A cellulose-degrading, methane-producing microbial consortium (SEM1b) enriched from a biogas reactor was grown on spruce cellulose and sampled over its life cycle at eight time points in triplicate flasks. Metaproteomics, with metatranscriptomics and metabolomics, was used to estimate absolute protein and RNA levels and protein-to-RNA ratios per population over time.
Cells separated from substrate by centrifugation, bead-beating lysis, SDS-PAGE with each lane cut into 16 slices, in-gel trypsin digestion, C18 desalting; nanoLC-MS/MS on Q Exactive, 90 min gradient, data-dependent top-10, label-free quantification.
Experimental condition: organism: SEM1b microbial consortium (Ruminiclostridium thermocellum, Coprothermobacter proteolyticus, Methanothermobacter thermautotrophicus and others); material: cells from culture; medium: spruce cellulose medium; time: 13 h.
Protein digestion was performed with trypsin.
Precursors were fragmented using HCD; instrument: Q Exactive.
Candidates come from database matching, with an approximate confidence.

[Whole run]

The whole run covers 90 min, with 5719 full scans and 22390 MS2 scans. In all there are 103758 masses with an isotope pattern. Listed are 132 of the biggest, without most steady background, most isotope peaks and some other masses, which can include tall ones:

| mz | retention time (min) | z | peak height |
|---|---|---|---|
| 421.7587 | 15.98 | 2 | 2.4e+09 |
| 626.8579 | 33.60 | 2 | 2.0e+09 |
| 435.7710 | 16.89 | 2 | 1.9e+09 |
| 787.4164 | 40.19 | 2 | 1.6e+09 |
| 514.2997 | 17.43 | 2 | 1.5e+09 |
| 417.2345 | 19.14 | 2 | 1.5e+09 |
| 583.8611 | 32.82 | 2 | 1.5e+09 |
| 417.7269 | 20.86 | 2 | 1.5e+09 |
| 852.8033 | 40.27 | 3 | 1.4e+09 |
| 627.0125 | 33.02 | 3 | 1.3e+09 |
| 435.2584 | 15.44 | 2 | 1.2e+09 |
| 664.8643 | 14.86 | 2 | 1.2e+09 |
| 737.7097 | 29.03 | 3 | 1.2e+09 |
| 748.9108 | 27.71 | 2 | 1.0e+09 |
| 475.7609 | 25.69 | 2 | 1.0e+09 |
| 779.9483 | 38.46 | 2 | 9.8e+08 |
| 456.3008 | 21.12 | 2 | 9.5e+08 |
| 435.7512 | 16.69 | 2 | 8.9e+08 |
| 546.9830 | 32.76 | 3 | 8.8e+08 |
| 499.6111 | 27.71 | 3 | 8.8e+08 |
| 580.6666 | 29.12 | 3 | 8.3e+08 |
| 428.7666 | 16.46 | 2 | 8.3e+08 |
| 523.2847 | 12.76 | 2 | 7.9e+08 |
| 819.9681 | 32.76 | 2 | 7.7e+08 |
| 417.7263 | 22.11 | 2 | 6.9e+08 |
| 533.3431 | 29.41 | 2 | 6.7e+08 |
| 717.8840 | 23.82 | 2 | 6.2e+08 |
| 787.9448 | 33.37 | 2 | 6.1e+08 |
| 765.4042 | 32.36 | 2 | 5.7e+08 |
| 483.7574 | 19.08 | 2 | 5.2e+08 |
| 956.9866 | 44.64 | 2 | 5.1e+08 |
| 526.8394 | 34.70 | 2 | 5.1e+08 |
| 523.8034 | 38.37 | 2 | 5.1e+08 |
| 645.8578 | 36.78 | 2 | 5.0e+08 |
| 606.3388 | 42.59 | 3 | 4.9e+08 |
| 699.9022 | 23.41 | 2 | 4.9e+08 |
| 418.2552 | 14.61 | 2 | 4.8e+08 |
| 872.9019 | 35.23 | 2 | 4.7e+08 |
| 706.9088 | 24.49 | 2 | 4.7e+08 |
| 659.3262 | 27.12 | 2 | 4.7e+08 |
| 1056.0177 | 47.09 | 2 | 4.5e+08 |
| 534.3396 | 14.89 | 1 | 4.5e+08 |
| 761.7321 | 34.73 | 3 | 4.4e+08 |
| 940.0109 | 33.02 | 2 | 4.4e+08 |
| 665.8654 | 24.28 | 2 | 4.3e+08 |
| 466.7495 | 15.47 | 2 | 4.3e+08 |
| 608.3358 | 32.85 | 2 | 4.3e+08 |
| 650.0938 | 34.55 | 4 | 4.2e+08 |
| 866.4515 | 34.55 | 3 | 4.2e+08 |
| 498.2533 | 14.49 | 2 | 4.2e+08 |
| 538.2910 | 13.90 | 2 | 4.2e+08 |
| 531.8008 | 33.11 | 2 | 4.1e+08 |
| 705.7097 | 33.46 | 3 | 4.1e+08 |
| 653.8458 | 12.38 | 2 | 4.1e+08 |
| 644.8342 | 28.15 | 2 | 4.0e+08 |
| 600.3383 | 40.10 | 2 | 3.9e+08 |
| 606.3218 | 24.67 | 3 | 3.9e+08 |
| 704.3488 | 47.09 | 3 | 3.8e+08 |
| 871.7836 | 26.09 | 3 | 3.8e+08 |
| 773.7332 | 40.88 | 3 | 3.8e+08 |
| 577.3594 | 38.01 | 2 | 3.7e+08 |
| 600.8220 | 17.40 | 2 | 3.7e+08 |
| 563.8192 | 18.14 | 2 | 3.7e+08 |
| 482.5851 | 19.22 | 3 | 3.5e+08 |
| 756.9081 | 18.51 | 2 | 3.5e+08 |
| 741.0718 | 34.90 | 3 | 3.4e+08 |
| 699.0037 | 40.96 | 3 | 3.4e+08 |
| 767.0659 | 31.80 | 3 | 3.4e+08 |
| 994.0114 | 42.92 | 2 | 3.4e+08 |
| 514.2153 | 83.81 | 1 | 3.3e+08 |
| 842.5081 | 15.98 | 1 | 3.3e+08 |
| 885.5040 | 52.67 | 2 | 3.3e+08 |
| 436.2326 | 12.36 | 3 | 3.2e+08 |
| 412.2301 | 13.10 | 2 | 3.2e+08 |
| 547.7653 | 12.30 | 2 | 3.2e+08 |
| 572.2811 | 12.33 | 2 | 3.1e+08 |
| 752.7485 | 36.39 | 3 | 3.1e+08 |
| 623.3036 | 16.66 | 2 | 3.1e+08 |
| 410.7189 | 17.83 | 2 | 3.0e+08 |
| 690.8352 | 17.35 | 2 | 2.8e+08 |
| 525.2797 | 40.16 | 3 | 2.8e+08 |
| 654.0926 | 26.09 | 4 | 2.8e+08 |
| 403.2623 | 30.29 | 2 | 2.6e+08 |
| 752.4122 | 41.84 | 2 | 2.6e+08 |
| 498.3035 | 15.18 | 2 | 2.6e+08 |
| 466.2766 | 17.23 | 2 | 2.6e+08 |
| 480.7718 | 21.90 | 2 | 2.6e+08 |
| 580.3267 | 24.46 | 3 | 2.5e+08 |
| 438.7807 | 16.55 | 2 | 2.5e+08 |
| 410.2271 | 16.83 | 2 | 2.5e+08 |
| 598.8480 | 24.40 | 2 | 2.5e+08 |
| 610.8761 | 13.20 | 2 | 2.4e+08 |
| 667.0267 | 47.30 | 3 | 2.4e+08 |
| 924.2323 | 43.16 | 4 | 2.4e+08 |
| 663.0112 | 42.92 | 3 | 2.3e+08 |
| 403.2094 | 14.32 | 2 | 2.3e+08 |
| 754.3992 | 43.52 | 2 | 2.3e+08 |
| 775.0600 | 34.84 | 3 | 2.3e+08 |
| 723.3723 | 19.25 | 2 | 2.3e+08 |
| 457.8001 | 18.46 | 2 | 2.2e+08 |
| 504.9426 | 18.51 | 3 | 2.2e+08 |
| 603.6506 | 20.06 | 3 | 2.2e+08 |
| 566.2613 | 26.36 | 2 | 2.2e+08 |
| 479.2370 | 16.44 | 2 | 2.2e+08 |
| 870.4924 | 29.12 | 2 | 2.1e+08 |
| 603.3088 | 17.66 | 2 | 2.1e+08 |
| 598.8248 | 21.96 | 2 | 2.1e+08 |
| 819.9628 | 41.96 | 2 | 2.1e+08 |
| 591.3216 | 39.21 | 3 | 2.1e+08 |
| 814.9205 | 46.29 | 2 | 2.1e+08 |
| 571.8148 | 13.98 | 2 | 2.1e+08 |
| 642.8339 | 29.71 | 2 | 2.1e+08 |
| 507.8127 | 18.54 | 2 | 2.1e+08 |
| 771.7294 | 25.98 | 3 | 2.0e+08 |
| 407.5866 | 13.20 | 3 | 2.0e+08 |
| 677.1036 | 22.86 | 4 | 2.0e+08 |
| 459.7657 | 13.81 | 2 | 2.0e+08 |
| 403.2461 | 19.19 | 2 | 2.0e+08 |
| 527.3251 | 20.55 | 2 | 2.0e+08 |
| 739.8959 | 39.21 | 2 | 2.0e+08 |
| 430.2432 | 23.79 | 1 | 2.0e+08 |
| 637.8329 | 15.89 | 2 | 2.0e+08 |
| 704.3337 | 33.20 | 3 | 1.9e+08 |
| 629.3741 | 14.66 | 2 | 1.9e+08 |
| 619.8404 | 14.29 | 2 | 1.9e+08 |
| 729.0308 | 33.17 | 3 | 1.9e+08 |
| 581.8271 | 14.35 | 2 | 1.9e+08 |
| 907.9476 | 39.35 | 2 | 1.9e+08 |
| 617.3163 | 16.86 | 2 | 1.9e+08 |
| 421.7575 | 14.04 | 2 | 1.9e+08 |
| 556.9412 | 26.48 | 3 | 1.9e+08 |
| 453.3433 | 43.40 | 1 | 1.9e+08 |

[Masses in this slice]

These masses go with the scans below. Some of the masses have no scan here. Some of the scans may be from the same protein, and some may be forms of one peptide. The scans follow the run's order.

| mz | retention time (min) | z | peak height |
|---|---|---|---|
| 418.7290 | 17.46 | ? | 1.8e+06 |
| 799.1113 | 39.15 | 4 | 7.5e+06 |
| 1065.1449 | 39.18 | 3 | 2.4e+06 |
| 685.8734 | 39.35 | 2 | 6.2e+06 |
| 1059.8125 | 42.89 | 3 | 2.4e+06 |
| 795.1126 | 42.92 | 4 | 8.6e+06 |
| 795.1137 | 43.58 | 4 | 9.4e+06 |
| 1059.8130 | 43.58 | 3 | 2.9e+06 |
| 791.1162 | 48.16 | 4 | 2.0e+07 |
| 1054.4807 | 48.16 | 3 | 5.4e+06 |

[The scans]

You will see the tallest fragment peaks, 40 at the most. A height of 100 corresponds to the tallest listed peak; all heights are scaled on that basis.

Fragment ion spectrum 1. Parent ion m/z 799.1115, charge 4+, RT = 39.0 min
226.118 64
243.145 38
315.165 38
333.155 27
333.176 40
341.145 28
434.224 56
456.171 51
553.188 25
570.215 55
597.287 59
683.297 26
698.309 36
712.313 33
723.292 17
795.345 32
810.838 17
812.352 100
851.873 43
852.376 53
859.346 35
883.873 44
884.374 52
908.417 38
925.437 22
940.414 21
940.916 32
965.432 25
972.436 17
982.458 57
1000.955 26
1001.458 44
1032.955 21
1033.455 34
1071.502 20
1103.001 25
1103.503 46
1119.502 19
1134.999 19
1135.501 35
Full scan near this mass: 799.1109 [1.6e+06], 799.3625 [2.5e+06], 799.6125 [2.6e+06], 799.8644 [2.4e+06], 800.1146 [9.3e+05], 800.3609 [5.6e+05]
Ion assignments: 333.176: y3, 434.224: y4, 597.287: y5, 712.313: y6, 859.346: y7, 972.436: y8, 1119.502: y9, 883.873: y14++, 940.414: y15++, 1032.955: y17++, 1134.999: y19++, 243.145: b2, 698.309: b6, 812.352: b7, 925.437: b8, 982.458: b9, 315.165: y3-H2O, 851.873: y14-CH4SO++, 1000.955: y17-CH4SO++, 1103.001: y19-CH4SO++, 226.118: b2-NH3, 341.145: b6-NH3++, 908.417: b8-NH3, 965.432: b9-NH3, 333.155: internal-FGQ, 456.171: internal-PDQD, 570.215: internal-PDQDN, 683.297: internal-PDQDNL, 852.376: y14-CH4SO++ iso1, 884.374: y14++ iso1, 940.916: y15++ iso1, 1001.458: y17-CH4SO++ iso1, 1033.455: y17++ iso1, 1103.503: y19-CH4SO++ iso1, 1135.501: y19++ iso1
Best match: NKPDQDNLGFGQIFTDHM[Oxidation]FIM[Oxidation]DYTEGK - 99%
From: Branched-chain-amino-acid aminotransferase (Cthe_0856, A3DDR1, Acetivibrio thermocellus)

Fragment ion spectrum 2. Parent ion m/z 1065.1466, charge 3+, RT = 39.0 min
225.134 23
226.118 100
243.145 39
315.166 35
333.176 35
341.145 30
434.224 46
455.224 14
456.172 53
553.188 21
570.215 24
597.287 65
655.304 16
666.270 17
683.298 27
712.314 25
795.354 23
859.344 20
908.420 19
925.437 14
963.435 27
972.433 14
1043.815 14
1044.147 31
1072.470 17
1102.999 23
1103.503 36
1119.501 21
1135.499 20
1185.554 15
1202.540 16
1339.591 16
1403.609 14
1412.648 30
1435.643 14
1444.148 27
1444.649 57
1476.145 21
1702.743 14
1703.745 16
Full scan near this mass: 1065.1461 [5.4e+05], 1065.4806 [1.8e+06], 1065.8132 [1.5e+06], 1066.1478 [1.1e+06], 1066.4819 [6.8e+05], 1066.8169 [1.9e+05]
The same neutral mass as scan 1, at another charge and at about the same time. Shared peaks include scan 1's b8, y3, y4, y5, y6, y7, y8 and y9.
Ion assignments: 333.176: y3, 434.224: y4, 597.287: y5, 712.314: y6, 859.344: y7, 972.433: y8, 1119.501: y9, 1476.145: y25++, 243.145: b2, 455.224: b4, 925.437: b8, 315.166: y3-H2O, 795.354: y7-CH4SO, 1202.540: y10-CH4SO, 1339.591: y11-CH4SO, 1702.743: y14-CH4SO, 1444.148: y25-CH4SO++, 225.134: b2-H2O, 226.118: b2-NH3, 341.145: b6-NH3++, 1043.815: prec-CH4SO+++, 456.172: internal-PDQD, 570.215: internal-PDQDN, 683.298: internal-PDQDNL, 1044.147: prec-CH4SO+++ iso1, 1444.649: y25-CH4SO++ iso1, 1703.745: y14-CH4SO iso1
Best match: NKPDQDNLGFGQIFTDHM[Oxidation]FIM[Oxidation]DYTEGK - 90%
From: Branched-chain-amino-acid aminotransferase (Cthe_0856, A3DDR1, Acetivibrio thermocellus)

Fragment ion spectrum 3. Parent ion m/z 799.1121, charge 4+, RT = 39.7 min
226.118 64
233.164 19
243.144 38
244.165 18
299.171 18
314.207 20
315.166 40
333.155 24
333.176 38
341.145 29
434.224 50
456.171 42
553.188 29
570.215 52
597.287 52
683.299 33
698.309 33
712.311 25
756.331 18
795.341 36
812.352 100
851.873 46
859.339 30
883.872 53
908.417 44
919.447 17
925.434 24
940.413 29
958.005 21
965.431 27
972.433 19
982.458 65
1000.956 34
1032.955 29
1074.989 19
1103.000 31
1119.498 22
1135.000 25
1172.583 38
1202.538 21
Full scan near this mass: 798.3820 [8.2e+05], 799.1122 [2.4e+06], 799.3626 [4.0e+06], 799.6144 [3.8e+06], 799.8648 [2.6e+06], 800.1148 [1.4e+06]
The same neutral mass as scan 2, at another charge. Shared peaks include scan 2's b2, b8, y3, y4, y5, y6, y8 and y9.
Ion assignments: 333.176: y3, 434.224: y4, 597.287: y5, 712.311: y6, 972.433: y8, 1119.498: y9, 883.872: y14++, 940.413: y15++, 1032.955: y17++, 1135.000: y19++, 243.144: b2, 698.309: b6, 812.352: b7, 925.434: b8, 982.458: b9, 315.166: y3-H2O, 1202.538: y10-CH4SO, 851.873: y14-CH4SO++, 1000.956: y17-CH4SO++, 1103.000: y19-CH4SO++, 226.118: b2-NH3, 341.145: b6-NH3++, 908.417: b8-NH3, 965.431: b9-NH3, 299.171: internal-GQI, 333.155: internal-FGQ, 456.171: internal-PDQD, 570.215: internal-PDQDN, 683.299: internal-PDQDNL
Best match: NKPDQDNLGFGQIFTDHM[Oxidation]FIM[Oxidation]DYTEGK - 99%
From: Branched-chain-amino-acid aminotransferase (Cthe_0856, A3DDR1, Acetivibrio thermocellus)

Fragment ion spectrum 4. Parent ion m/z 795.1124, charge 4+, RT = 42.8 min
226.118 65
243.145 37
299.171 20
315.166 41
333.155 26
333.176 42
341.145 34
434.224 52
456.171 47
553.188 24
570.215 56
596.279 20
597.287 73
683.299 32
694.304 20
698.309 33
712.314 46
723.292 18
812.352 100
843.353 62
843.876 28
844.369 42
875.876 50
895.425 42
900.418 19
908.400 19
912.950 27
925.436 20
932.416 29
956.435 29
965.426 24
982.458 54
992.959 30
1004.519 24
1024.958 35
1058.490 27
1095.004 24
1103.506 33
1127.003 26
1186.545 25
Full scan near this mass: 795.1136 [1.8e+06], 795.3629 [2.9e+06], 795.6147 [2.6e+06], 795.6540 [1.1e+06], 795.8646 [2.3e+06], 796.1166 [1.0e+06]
Against scan 1, this peptide measures about 16.00 Da lighter. Shared peaks include that scan's b6, b7, b8, b9, y3, y4, y5 and y6. Shifted by that mass, divided by the ion's charge: that scan's y7 to 843.353, y8 to 956.435, y9 to 1103.506, y14++ to 875.876, y15++ to 932.416.
Ion assignments: 333.176: y3, 434.224: y4, 597.287: y5, 712.314: y6, 843.353: y7, 956.435: y8, 1103.506: y9, 694.304: y11++, 875.876: y14++, 932.416: y15++, 1024.958: y17++, 1127.003: y19++, 908.400: y23+++, 243.145: b2, 698.309: b6, 812.352: b7, 925.436: b8, 982.458: b9, 1186.545: b11, 315.166: y3-H2O, 843.876: y14-CH4SO++, 900.418: y15-CH4SO++, 992.959: y17-CH4SO++, 1095.004: y19-CH4SO++, 226.118: b2-NH3, 341.145: b6-NH3++, 965.426: b9-NH3, 299.171: internal-GQI, 333.155: internal-FGQ, 456.171: internal-PDQD, 570.215: internal-PDQDN, 683.299: internal-PDQDNL
Best match: NKPDQDNLGFGQIFTDHM[Oxidation]FIMDYTEGK - 99%
From: Branched-chain-amino-acid aminotransferase (Cthe_0856, A3DDR1, Acetivibrio thermocellus)

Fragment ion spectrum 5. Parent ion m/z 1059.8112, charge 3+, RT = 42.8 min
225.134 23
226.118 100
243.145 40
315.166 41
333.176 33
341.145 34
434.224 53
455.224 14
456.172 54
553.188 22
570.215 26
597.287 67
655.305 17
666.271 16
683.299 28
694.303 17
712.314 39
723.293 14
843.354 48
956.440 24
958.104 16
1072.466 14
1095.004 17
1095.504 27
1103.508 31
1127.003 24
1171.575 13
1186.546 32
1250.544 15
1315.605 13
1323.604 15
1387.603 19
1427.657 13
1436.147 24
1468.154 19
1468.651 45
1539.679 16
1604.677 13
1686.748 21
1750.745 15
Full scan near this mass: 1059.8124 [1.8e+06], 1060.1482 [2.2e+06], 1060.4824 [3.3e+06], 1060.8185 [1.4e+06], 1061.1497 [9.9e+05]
Same neutral mass as scan 4, in a different charge state and at about the same time. Recurring here: that scan's y4, y5, y6, y7, y8, y9, y11++ and y19++.
Ion assignments: 333.176: y3, 434.224: y4, 597.287: y5, 712.314: y6, 843.354: y7, 956.440: y8, 1103.508: y9, 1250.544: y10, 1387.603: y11, 694.303: y11++, 1750.745: y14, 1127.003: y19++, 1468.154: y25++, 243.145: b2, 455.224: b4, 1186.546: b11, 315.166: y3-H2O, 1323.604: y11-CH4SO, 1539.679: y13-CH4SO, 1686.748: y14-CH4SO, 1095.004: y19-CH4SO++, 1436.147: y25-CH4SO++, 225.134: b2-H2O, 226.118: b2-NH3, 341.145: b6-NH3++, 456.172: internal-PDQD, 570.215: internal-PDQDN, 683.299: internal-PDQDNL, 1095.504: y19-CH4SO++ iso1, 1468.651: y25++ iso1
Best match: NKPDQDNLGFGQIFTDHM[Oxidation]FIMDYTEGK - 99%
From: Branched-chain-amino-acid aminotransferase (Cthe_0856, A3DDR1, Acetivibrio thermocellus)

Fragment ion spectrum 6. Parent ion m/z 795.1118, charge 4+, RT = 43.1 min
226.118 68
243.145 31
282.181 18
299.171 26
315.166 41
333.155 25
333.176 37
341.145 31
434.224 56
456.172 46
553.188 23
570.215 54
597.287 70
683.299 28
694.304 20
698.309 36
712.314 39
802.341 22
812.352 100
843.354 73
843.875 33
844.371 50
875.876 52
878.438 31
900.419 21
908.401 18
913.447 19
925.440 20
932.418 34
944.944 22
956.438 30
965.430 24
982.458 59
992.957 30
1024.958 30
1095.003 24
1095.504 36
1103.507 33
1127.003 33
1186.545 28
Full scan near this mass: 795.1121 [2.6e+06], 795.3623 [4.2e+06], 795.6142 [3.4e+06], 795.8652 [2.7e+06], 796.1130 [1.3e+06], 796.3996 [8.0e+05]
The same precursor as scan 4 and at about the same time. Recurring here: scan 4's y8, y9, y11++, y14++, y15++, y17++, y19++ and y23+++.
Ion assignments: 333.176: y3, 434.224: y4, 597.287: y5, 712.314: y6, 843.354: y7, 956.438: y8, 1103.507: y9, 694.304: y11++, 802.341: y13++, 875.876: y14++, 932.418: y15++, 1024.958: y17++, 1127.003: y19++, 908.401: y23+++, 243.145: b2, 698.309: b6, 812.352: b7, 925.440: b8, 982.458: b9, 1186.545: b11, 315.166: y3-H2O, 843.875: y14-CH4SO++, 900.419: y15-CH4SO++, 992.957: y17-CH4SO++, 1095.003: y19-CH4SO++, 226.118: b2-NH3, 341.145: b6-NH3++, 965.430: b9-NH3, 299.171: internal-GQI, 333.155: internal-FGQ, 456.172: internal-PDQD, 570.215: internal-PDQDN, 683.299: internal-PDQDNL, 844.371: y14-CH4SO++ iso1, 1095.504: y19-CH4SO++ iso1
Best match: NKPDQDNLGFGQIFTDHM[Oxidation]FIMDYTEGK - 99%
From: Branched-chain-amino-acid aminotransferase (Cthe_0856, A3DDR1, Acetivibrio thermocellus)

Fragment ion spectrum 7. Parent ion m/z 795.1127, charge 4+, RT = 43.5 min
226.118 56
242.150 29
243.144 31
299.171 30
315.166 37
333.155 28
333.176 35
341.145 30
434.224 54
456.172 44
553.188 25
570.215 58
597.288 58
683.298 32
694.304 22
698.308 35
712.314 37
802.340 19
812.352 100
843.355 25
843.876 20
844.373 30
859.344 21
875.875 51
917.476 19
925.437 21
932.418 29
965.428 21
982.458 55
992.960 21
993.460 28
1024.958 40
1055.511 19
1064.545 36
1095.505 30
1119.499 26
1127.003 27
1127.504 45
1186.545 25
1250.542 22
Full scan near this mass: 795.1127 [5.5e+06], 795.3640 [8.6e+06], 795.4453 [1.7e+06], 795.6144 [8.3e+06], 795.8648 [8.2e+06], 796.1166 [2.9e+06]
Same precursor as scan 4. A modification may sit on another residue here, which would move the fragments between the two sites. The peaks in common include that scan's y4, y5, y6, y11++, y14++, y15++, y17++ and y19++.
Ion assignments: 333.176: y3, 434.224: y4, 597.288: y5, 712.314: y6, 859.344: y7, 1119.499: y9, 1250.542: y10, 694.304: y11++, 802.340: y13++, 875.875: y14++, 932.418: y15++, 1024.958: y17++, 1127.003: y19++, 243.144: b2, 698.308: b6, 812.352: b7, 925.437: b8, 982.458: b9, 1186.545: b11, 315.166: y3-H2O, 843.876: y14-CH4SO++, 992.960: y17-CH4SO++, 226.118: b2-NH3, 341.145: b6-NH3++, 965.428: b9-NH3, 242.150: internal-QI, 299.171: internal-GQI, 333.155: internal-FGQ, 456.172: internal-PDQD, 570.215: internal-PDQDN, 683.298: internal-PDQDNL, 844.373: y14-CH4SO++ iso1, 993.460: y17-CH4SO++ iso1, 1127.504: y19++ iso1
Best match: NKPDQDNLGFGQIFTDHMFIM[Oxidation]DYTEGK - 90% or NKPDQDNLGFGQIFTDHM[Oxidation]FIMDYTEGK - 10%
Positional isomers that this scan does not fully resolve.
From: Branched-chain-amino-acid aminotransferase (Cthe_0856, A3DDR1, Acetivibrio thermocellus)

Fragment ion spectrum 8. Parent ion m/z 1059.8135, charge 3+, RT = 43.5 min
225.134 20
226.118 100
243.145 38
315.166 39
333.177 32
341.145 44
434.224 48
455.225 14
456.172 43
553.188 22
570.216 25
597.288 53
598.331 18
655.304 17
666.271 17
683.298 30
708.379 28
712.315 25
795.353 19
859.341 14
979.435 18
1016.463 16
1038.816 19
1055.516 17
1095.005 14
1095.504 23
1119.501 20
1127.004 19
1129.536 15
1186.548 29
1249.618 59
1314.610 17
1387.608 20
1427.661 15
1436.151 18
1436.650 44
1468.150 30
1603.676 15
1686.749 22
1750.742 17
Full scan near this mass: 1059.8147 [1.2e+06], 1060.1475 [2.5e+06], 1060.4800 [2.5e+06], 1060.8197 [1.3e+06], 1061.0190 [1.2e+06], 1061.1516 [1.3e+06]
Same neutral mass as scan 6, in a different charge state and at about the same time. A modification may sit on another residue here, which would move the fragments between the two sites. Shared peaks include scan 6's b2, b11, y3, y4, y5, y6 and y19++.
Ion assignments: 333.177: y3, 434.224: y4, 597.288: y5, 712.315: y6, 1119.501: y9, 1387.608: y11, 1603.676: y13, 1750.742: y14, 1127.004: y19++, 1468.150: y25++, 243.145: b2, 455.225: b4, 1129.536: b10, 1186.548: b11, 1314.610: b12, 315.166: y3-H2O, 795.353: y7-CH4SO, 1686.749: y14-CH4SO, 1095.005: y19-CH4SO++, 1436.151: y25-CH4SO++, 225.134: b2-H2O, 226.118: b2-NH3, 341.145: b6-NH3++, 456.172: internal-PDQD, 570.216: internal-PDQDN, 683.298: internal-PDQDNL, 1095.504: y19-CH4SO++ iso1, 1436.650: y25-CH4SO++ iso1
Best match: NKPDQDNLGFGQIFTDHMFIM[Oxidation]DYTEGK - 98%
From: Branched-chain-amino-acid aminotransferase (Cthe_0856, A3DDR1, Acetivibrio thermocellus)

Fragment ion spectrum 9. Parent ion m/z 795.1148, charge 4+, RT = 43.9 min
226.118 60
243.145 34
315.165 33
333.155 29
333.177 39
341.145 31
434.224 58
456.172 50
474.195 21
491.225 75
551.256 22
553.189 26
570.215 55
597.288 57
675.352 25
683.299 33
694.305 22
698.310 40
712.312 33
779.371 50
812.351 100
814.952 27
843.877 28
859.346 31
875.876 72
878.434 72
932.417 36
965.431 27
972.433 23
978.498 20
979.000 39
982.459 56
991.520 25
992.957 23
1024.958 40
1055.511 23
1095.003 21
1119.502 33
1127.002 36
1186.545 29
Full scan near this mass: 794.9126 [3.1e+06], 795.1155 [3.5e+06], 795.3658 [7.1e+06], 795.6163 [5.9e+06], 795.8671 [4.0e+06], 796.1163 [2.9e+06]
Same precursor as scan 7 and at about the same time. The peaks in common include that scan's y6, y7, y9, y11++, y14++, y15++, y17++ and y19++.
Ion assignments: 333.177: y3, 434.224: y4, 597.288: y5, 712.312: y6, 859.346: y7, 972.433: y8, 1119.502: y9, 694.305: y11++, 875.876: y14++, 932.417: y15++, 1024.958: y17++, 1127.002: y19++, 243.145: b2, 698.310: b6, 812.351: b7, 982.459: b9, 1186.545: b11, 315.165: y3-H2O, 843.877: y14-CH4SO++, 992.957: y17-CH4SO++, 1095.003: y19-CH4SO++, 226.118: b2-NH3, 341.145: b6-NH3++, 965.431: b9-NH3, 779.371: b14-NH3++, 333.155: internal-FGQ, 456.172: internal-PDQD, 570.215: internal-PDQDN, 683.299: internal-PDQDNL
Best match: NKPDQDNLGFGQIFTDHMFIM[Oxidation]DYTEGK - 99%
From: Branched-chain-amino-acid aminotransferase (Cthe_0856, A3DDR1, Acetivibrio thermocellus)

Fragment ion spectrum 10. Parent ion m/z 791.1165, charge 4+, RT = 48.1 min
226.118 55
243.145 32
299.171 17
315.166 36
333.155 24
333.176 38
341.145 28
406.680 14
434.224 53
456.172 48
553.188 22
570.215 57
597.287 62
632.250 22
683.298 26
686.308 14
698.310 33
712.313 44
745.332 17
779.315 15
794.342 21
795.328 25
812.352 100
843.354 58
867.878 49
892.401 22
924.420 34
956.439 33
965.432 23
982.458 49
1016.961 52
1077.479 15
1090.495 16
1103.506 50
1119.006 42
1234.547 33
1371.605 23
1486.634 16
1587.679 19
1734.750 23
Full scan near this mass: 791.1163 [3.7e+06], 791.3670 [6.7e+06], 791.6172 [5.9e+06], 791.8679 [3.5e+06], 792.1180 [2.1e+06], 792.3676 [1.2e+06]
Against scan 5, the neutral mass is about 15.97 Da lighter. Shared peaks include that scan's b2, y3, y4, y5, y6, y7, y8 and y9. Shifted by that mass, divided by the ion's charge: that scan's y10 to 1234.547, y11 to 1371.605, y11++ to 686.308, y14 to 1734.750, y19++ to 1119.006.
Ion assignments: 333.176: y3, 434.224: y4, 597.287: y5, 712.313: y6, 843.354: y7, 956.439: y8, 1103.506: y9, 1234.547: y10, 1371.605: y11, 686.308: y11++, 1486.634: y12, 1587.679: y13, 794.342: y13++, 1734.750: y14, 867.878: y14++, 924.420: y15++, 1016.961: y17++, 1090.495: y18++, 1119.006: y19++, 243.145: b2, 698.310: b6, 812.352: b7, 406.680: b7++, 982.458: b9, 315.166: y3-H2O, 226.118: b2-NH3, 341.145: b6-NH3++, 795.328: b7-NH3, 965.432: b9-NH3, 299.171: internal-GQI, 333.155: internal-FGQ, 456.172: internal-PDQD, 570.215: internal-PDQDN, 683.298: internal-PDQDNL
Best match: NKPDQDNLGFGQIFTDHMFIMDYTEGK - 99%
From: Branched-chain-amino-acid aminotransferase (Cthe_0856, A3DDR1, Acetivibrio thermocellus)

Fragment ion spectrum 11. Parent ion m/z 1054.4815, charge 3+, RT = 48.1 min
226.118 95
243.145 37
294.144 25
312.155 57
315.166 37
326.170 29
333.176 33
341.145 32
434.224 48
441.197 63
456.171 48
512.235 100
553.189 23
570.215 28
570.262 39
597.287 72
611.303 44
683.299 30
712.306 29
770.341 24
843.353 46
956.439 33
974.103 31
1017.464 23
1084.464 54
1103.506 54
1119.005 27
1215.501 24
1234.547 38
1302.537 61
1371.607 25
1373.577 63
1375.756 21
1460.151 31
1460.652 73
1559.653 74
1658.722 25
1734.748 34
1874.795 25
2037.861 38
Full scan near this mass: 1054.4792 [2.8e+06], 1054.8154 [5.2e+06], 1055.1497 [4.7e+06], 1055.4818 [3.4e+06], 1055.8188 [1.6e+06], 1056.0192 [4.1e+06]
The same neutral mass as scan 10, in a different charge state and at about the same time. Shared peaks include scan 10's y5, y7, y8, y9, y10, y11, y14 and y19++.
Ion assignments: 333.176: y3, 434.224: y4, 597.287: y5, 843.353: y7, 956.439: y8, 1103.506: y9, 1234.547: y10, 1371.607: y11, 1734.748: y14, 1119.005: y19++, 1460.151: y25++, 243.145: b2, 315.166: y3-H2O, 226.118: b2-NH3, 341.145: b6-NH3++, 456.171: internal-PDQD, 570.215: internal-PDQDN, 683.299: internal-PDQDNL, 1460.652: y25++ iso1
Best match: NKPDQDNLGFGQIFTDHMFIMDYTEGK - 90%
From: Branched-chain-amino-acid aminotransferase (Cthe_0856, A3DDR1, Acetivibrio thermocellus)

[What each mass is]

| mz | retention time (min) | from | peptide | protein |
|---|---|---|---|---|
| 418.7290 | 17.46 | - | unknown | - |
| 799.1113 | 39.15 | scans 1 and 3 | NKPDQDNLGFGQIFTDHM[Oxidation]FIM[Oxidation]DYTEGK | Branched-chain-amino-acid aminotransferase (A3DDR1) |
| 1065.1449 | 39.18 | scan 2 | NKPDQDNLGFGQIFTDHM[Oxidation]FIM[Oxidation]DYTEGK | Branched-chain-amino-acid aminotransferase (A3DDR1) |
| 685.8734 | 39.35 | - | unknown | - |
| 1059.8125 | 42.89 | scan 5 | NKPDQDNLGFGQIFTDHM[Oxidation]FIMDYTEGK | Branched-chain-amino-acid aminotransferase (A3DDR1) |
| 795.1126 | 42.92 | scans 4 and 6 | NKPDQDNLGFGQIFTDHM[Oxidation]FIMDYTEGK | Branched-chain-amino-acid aminotransferase (A3DDR1) |
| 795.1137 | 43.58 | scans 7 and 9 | NKPDQDNLGFGQIFTDHMFIM[Oxidation]DYTEGK | Branched-chain-amino-acid aminotransferase (A3DDR1) |
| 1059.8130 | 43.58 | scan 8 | NKPDQDNLGFGQIFTDHMFIM[Oxidation]DYTEGK | Branched-chain-amino-acid aminotransferase (A3DDR1) |
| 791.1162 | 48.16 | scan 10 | NKPDQDNLGFGQIFTDHMFIMDYTEGK | Branched-chain-amino-acid aminotransferase (A3DDR1) |
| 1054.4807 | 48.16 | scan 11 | NKPDQDNLGFGQIFTDHMFIMDYTEGK | Branched-chain-amino-acid aminotransferase (A3DDR1) |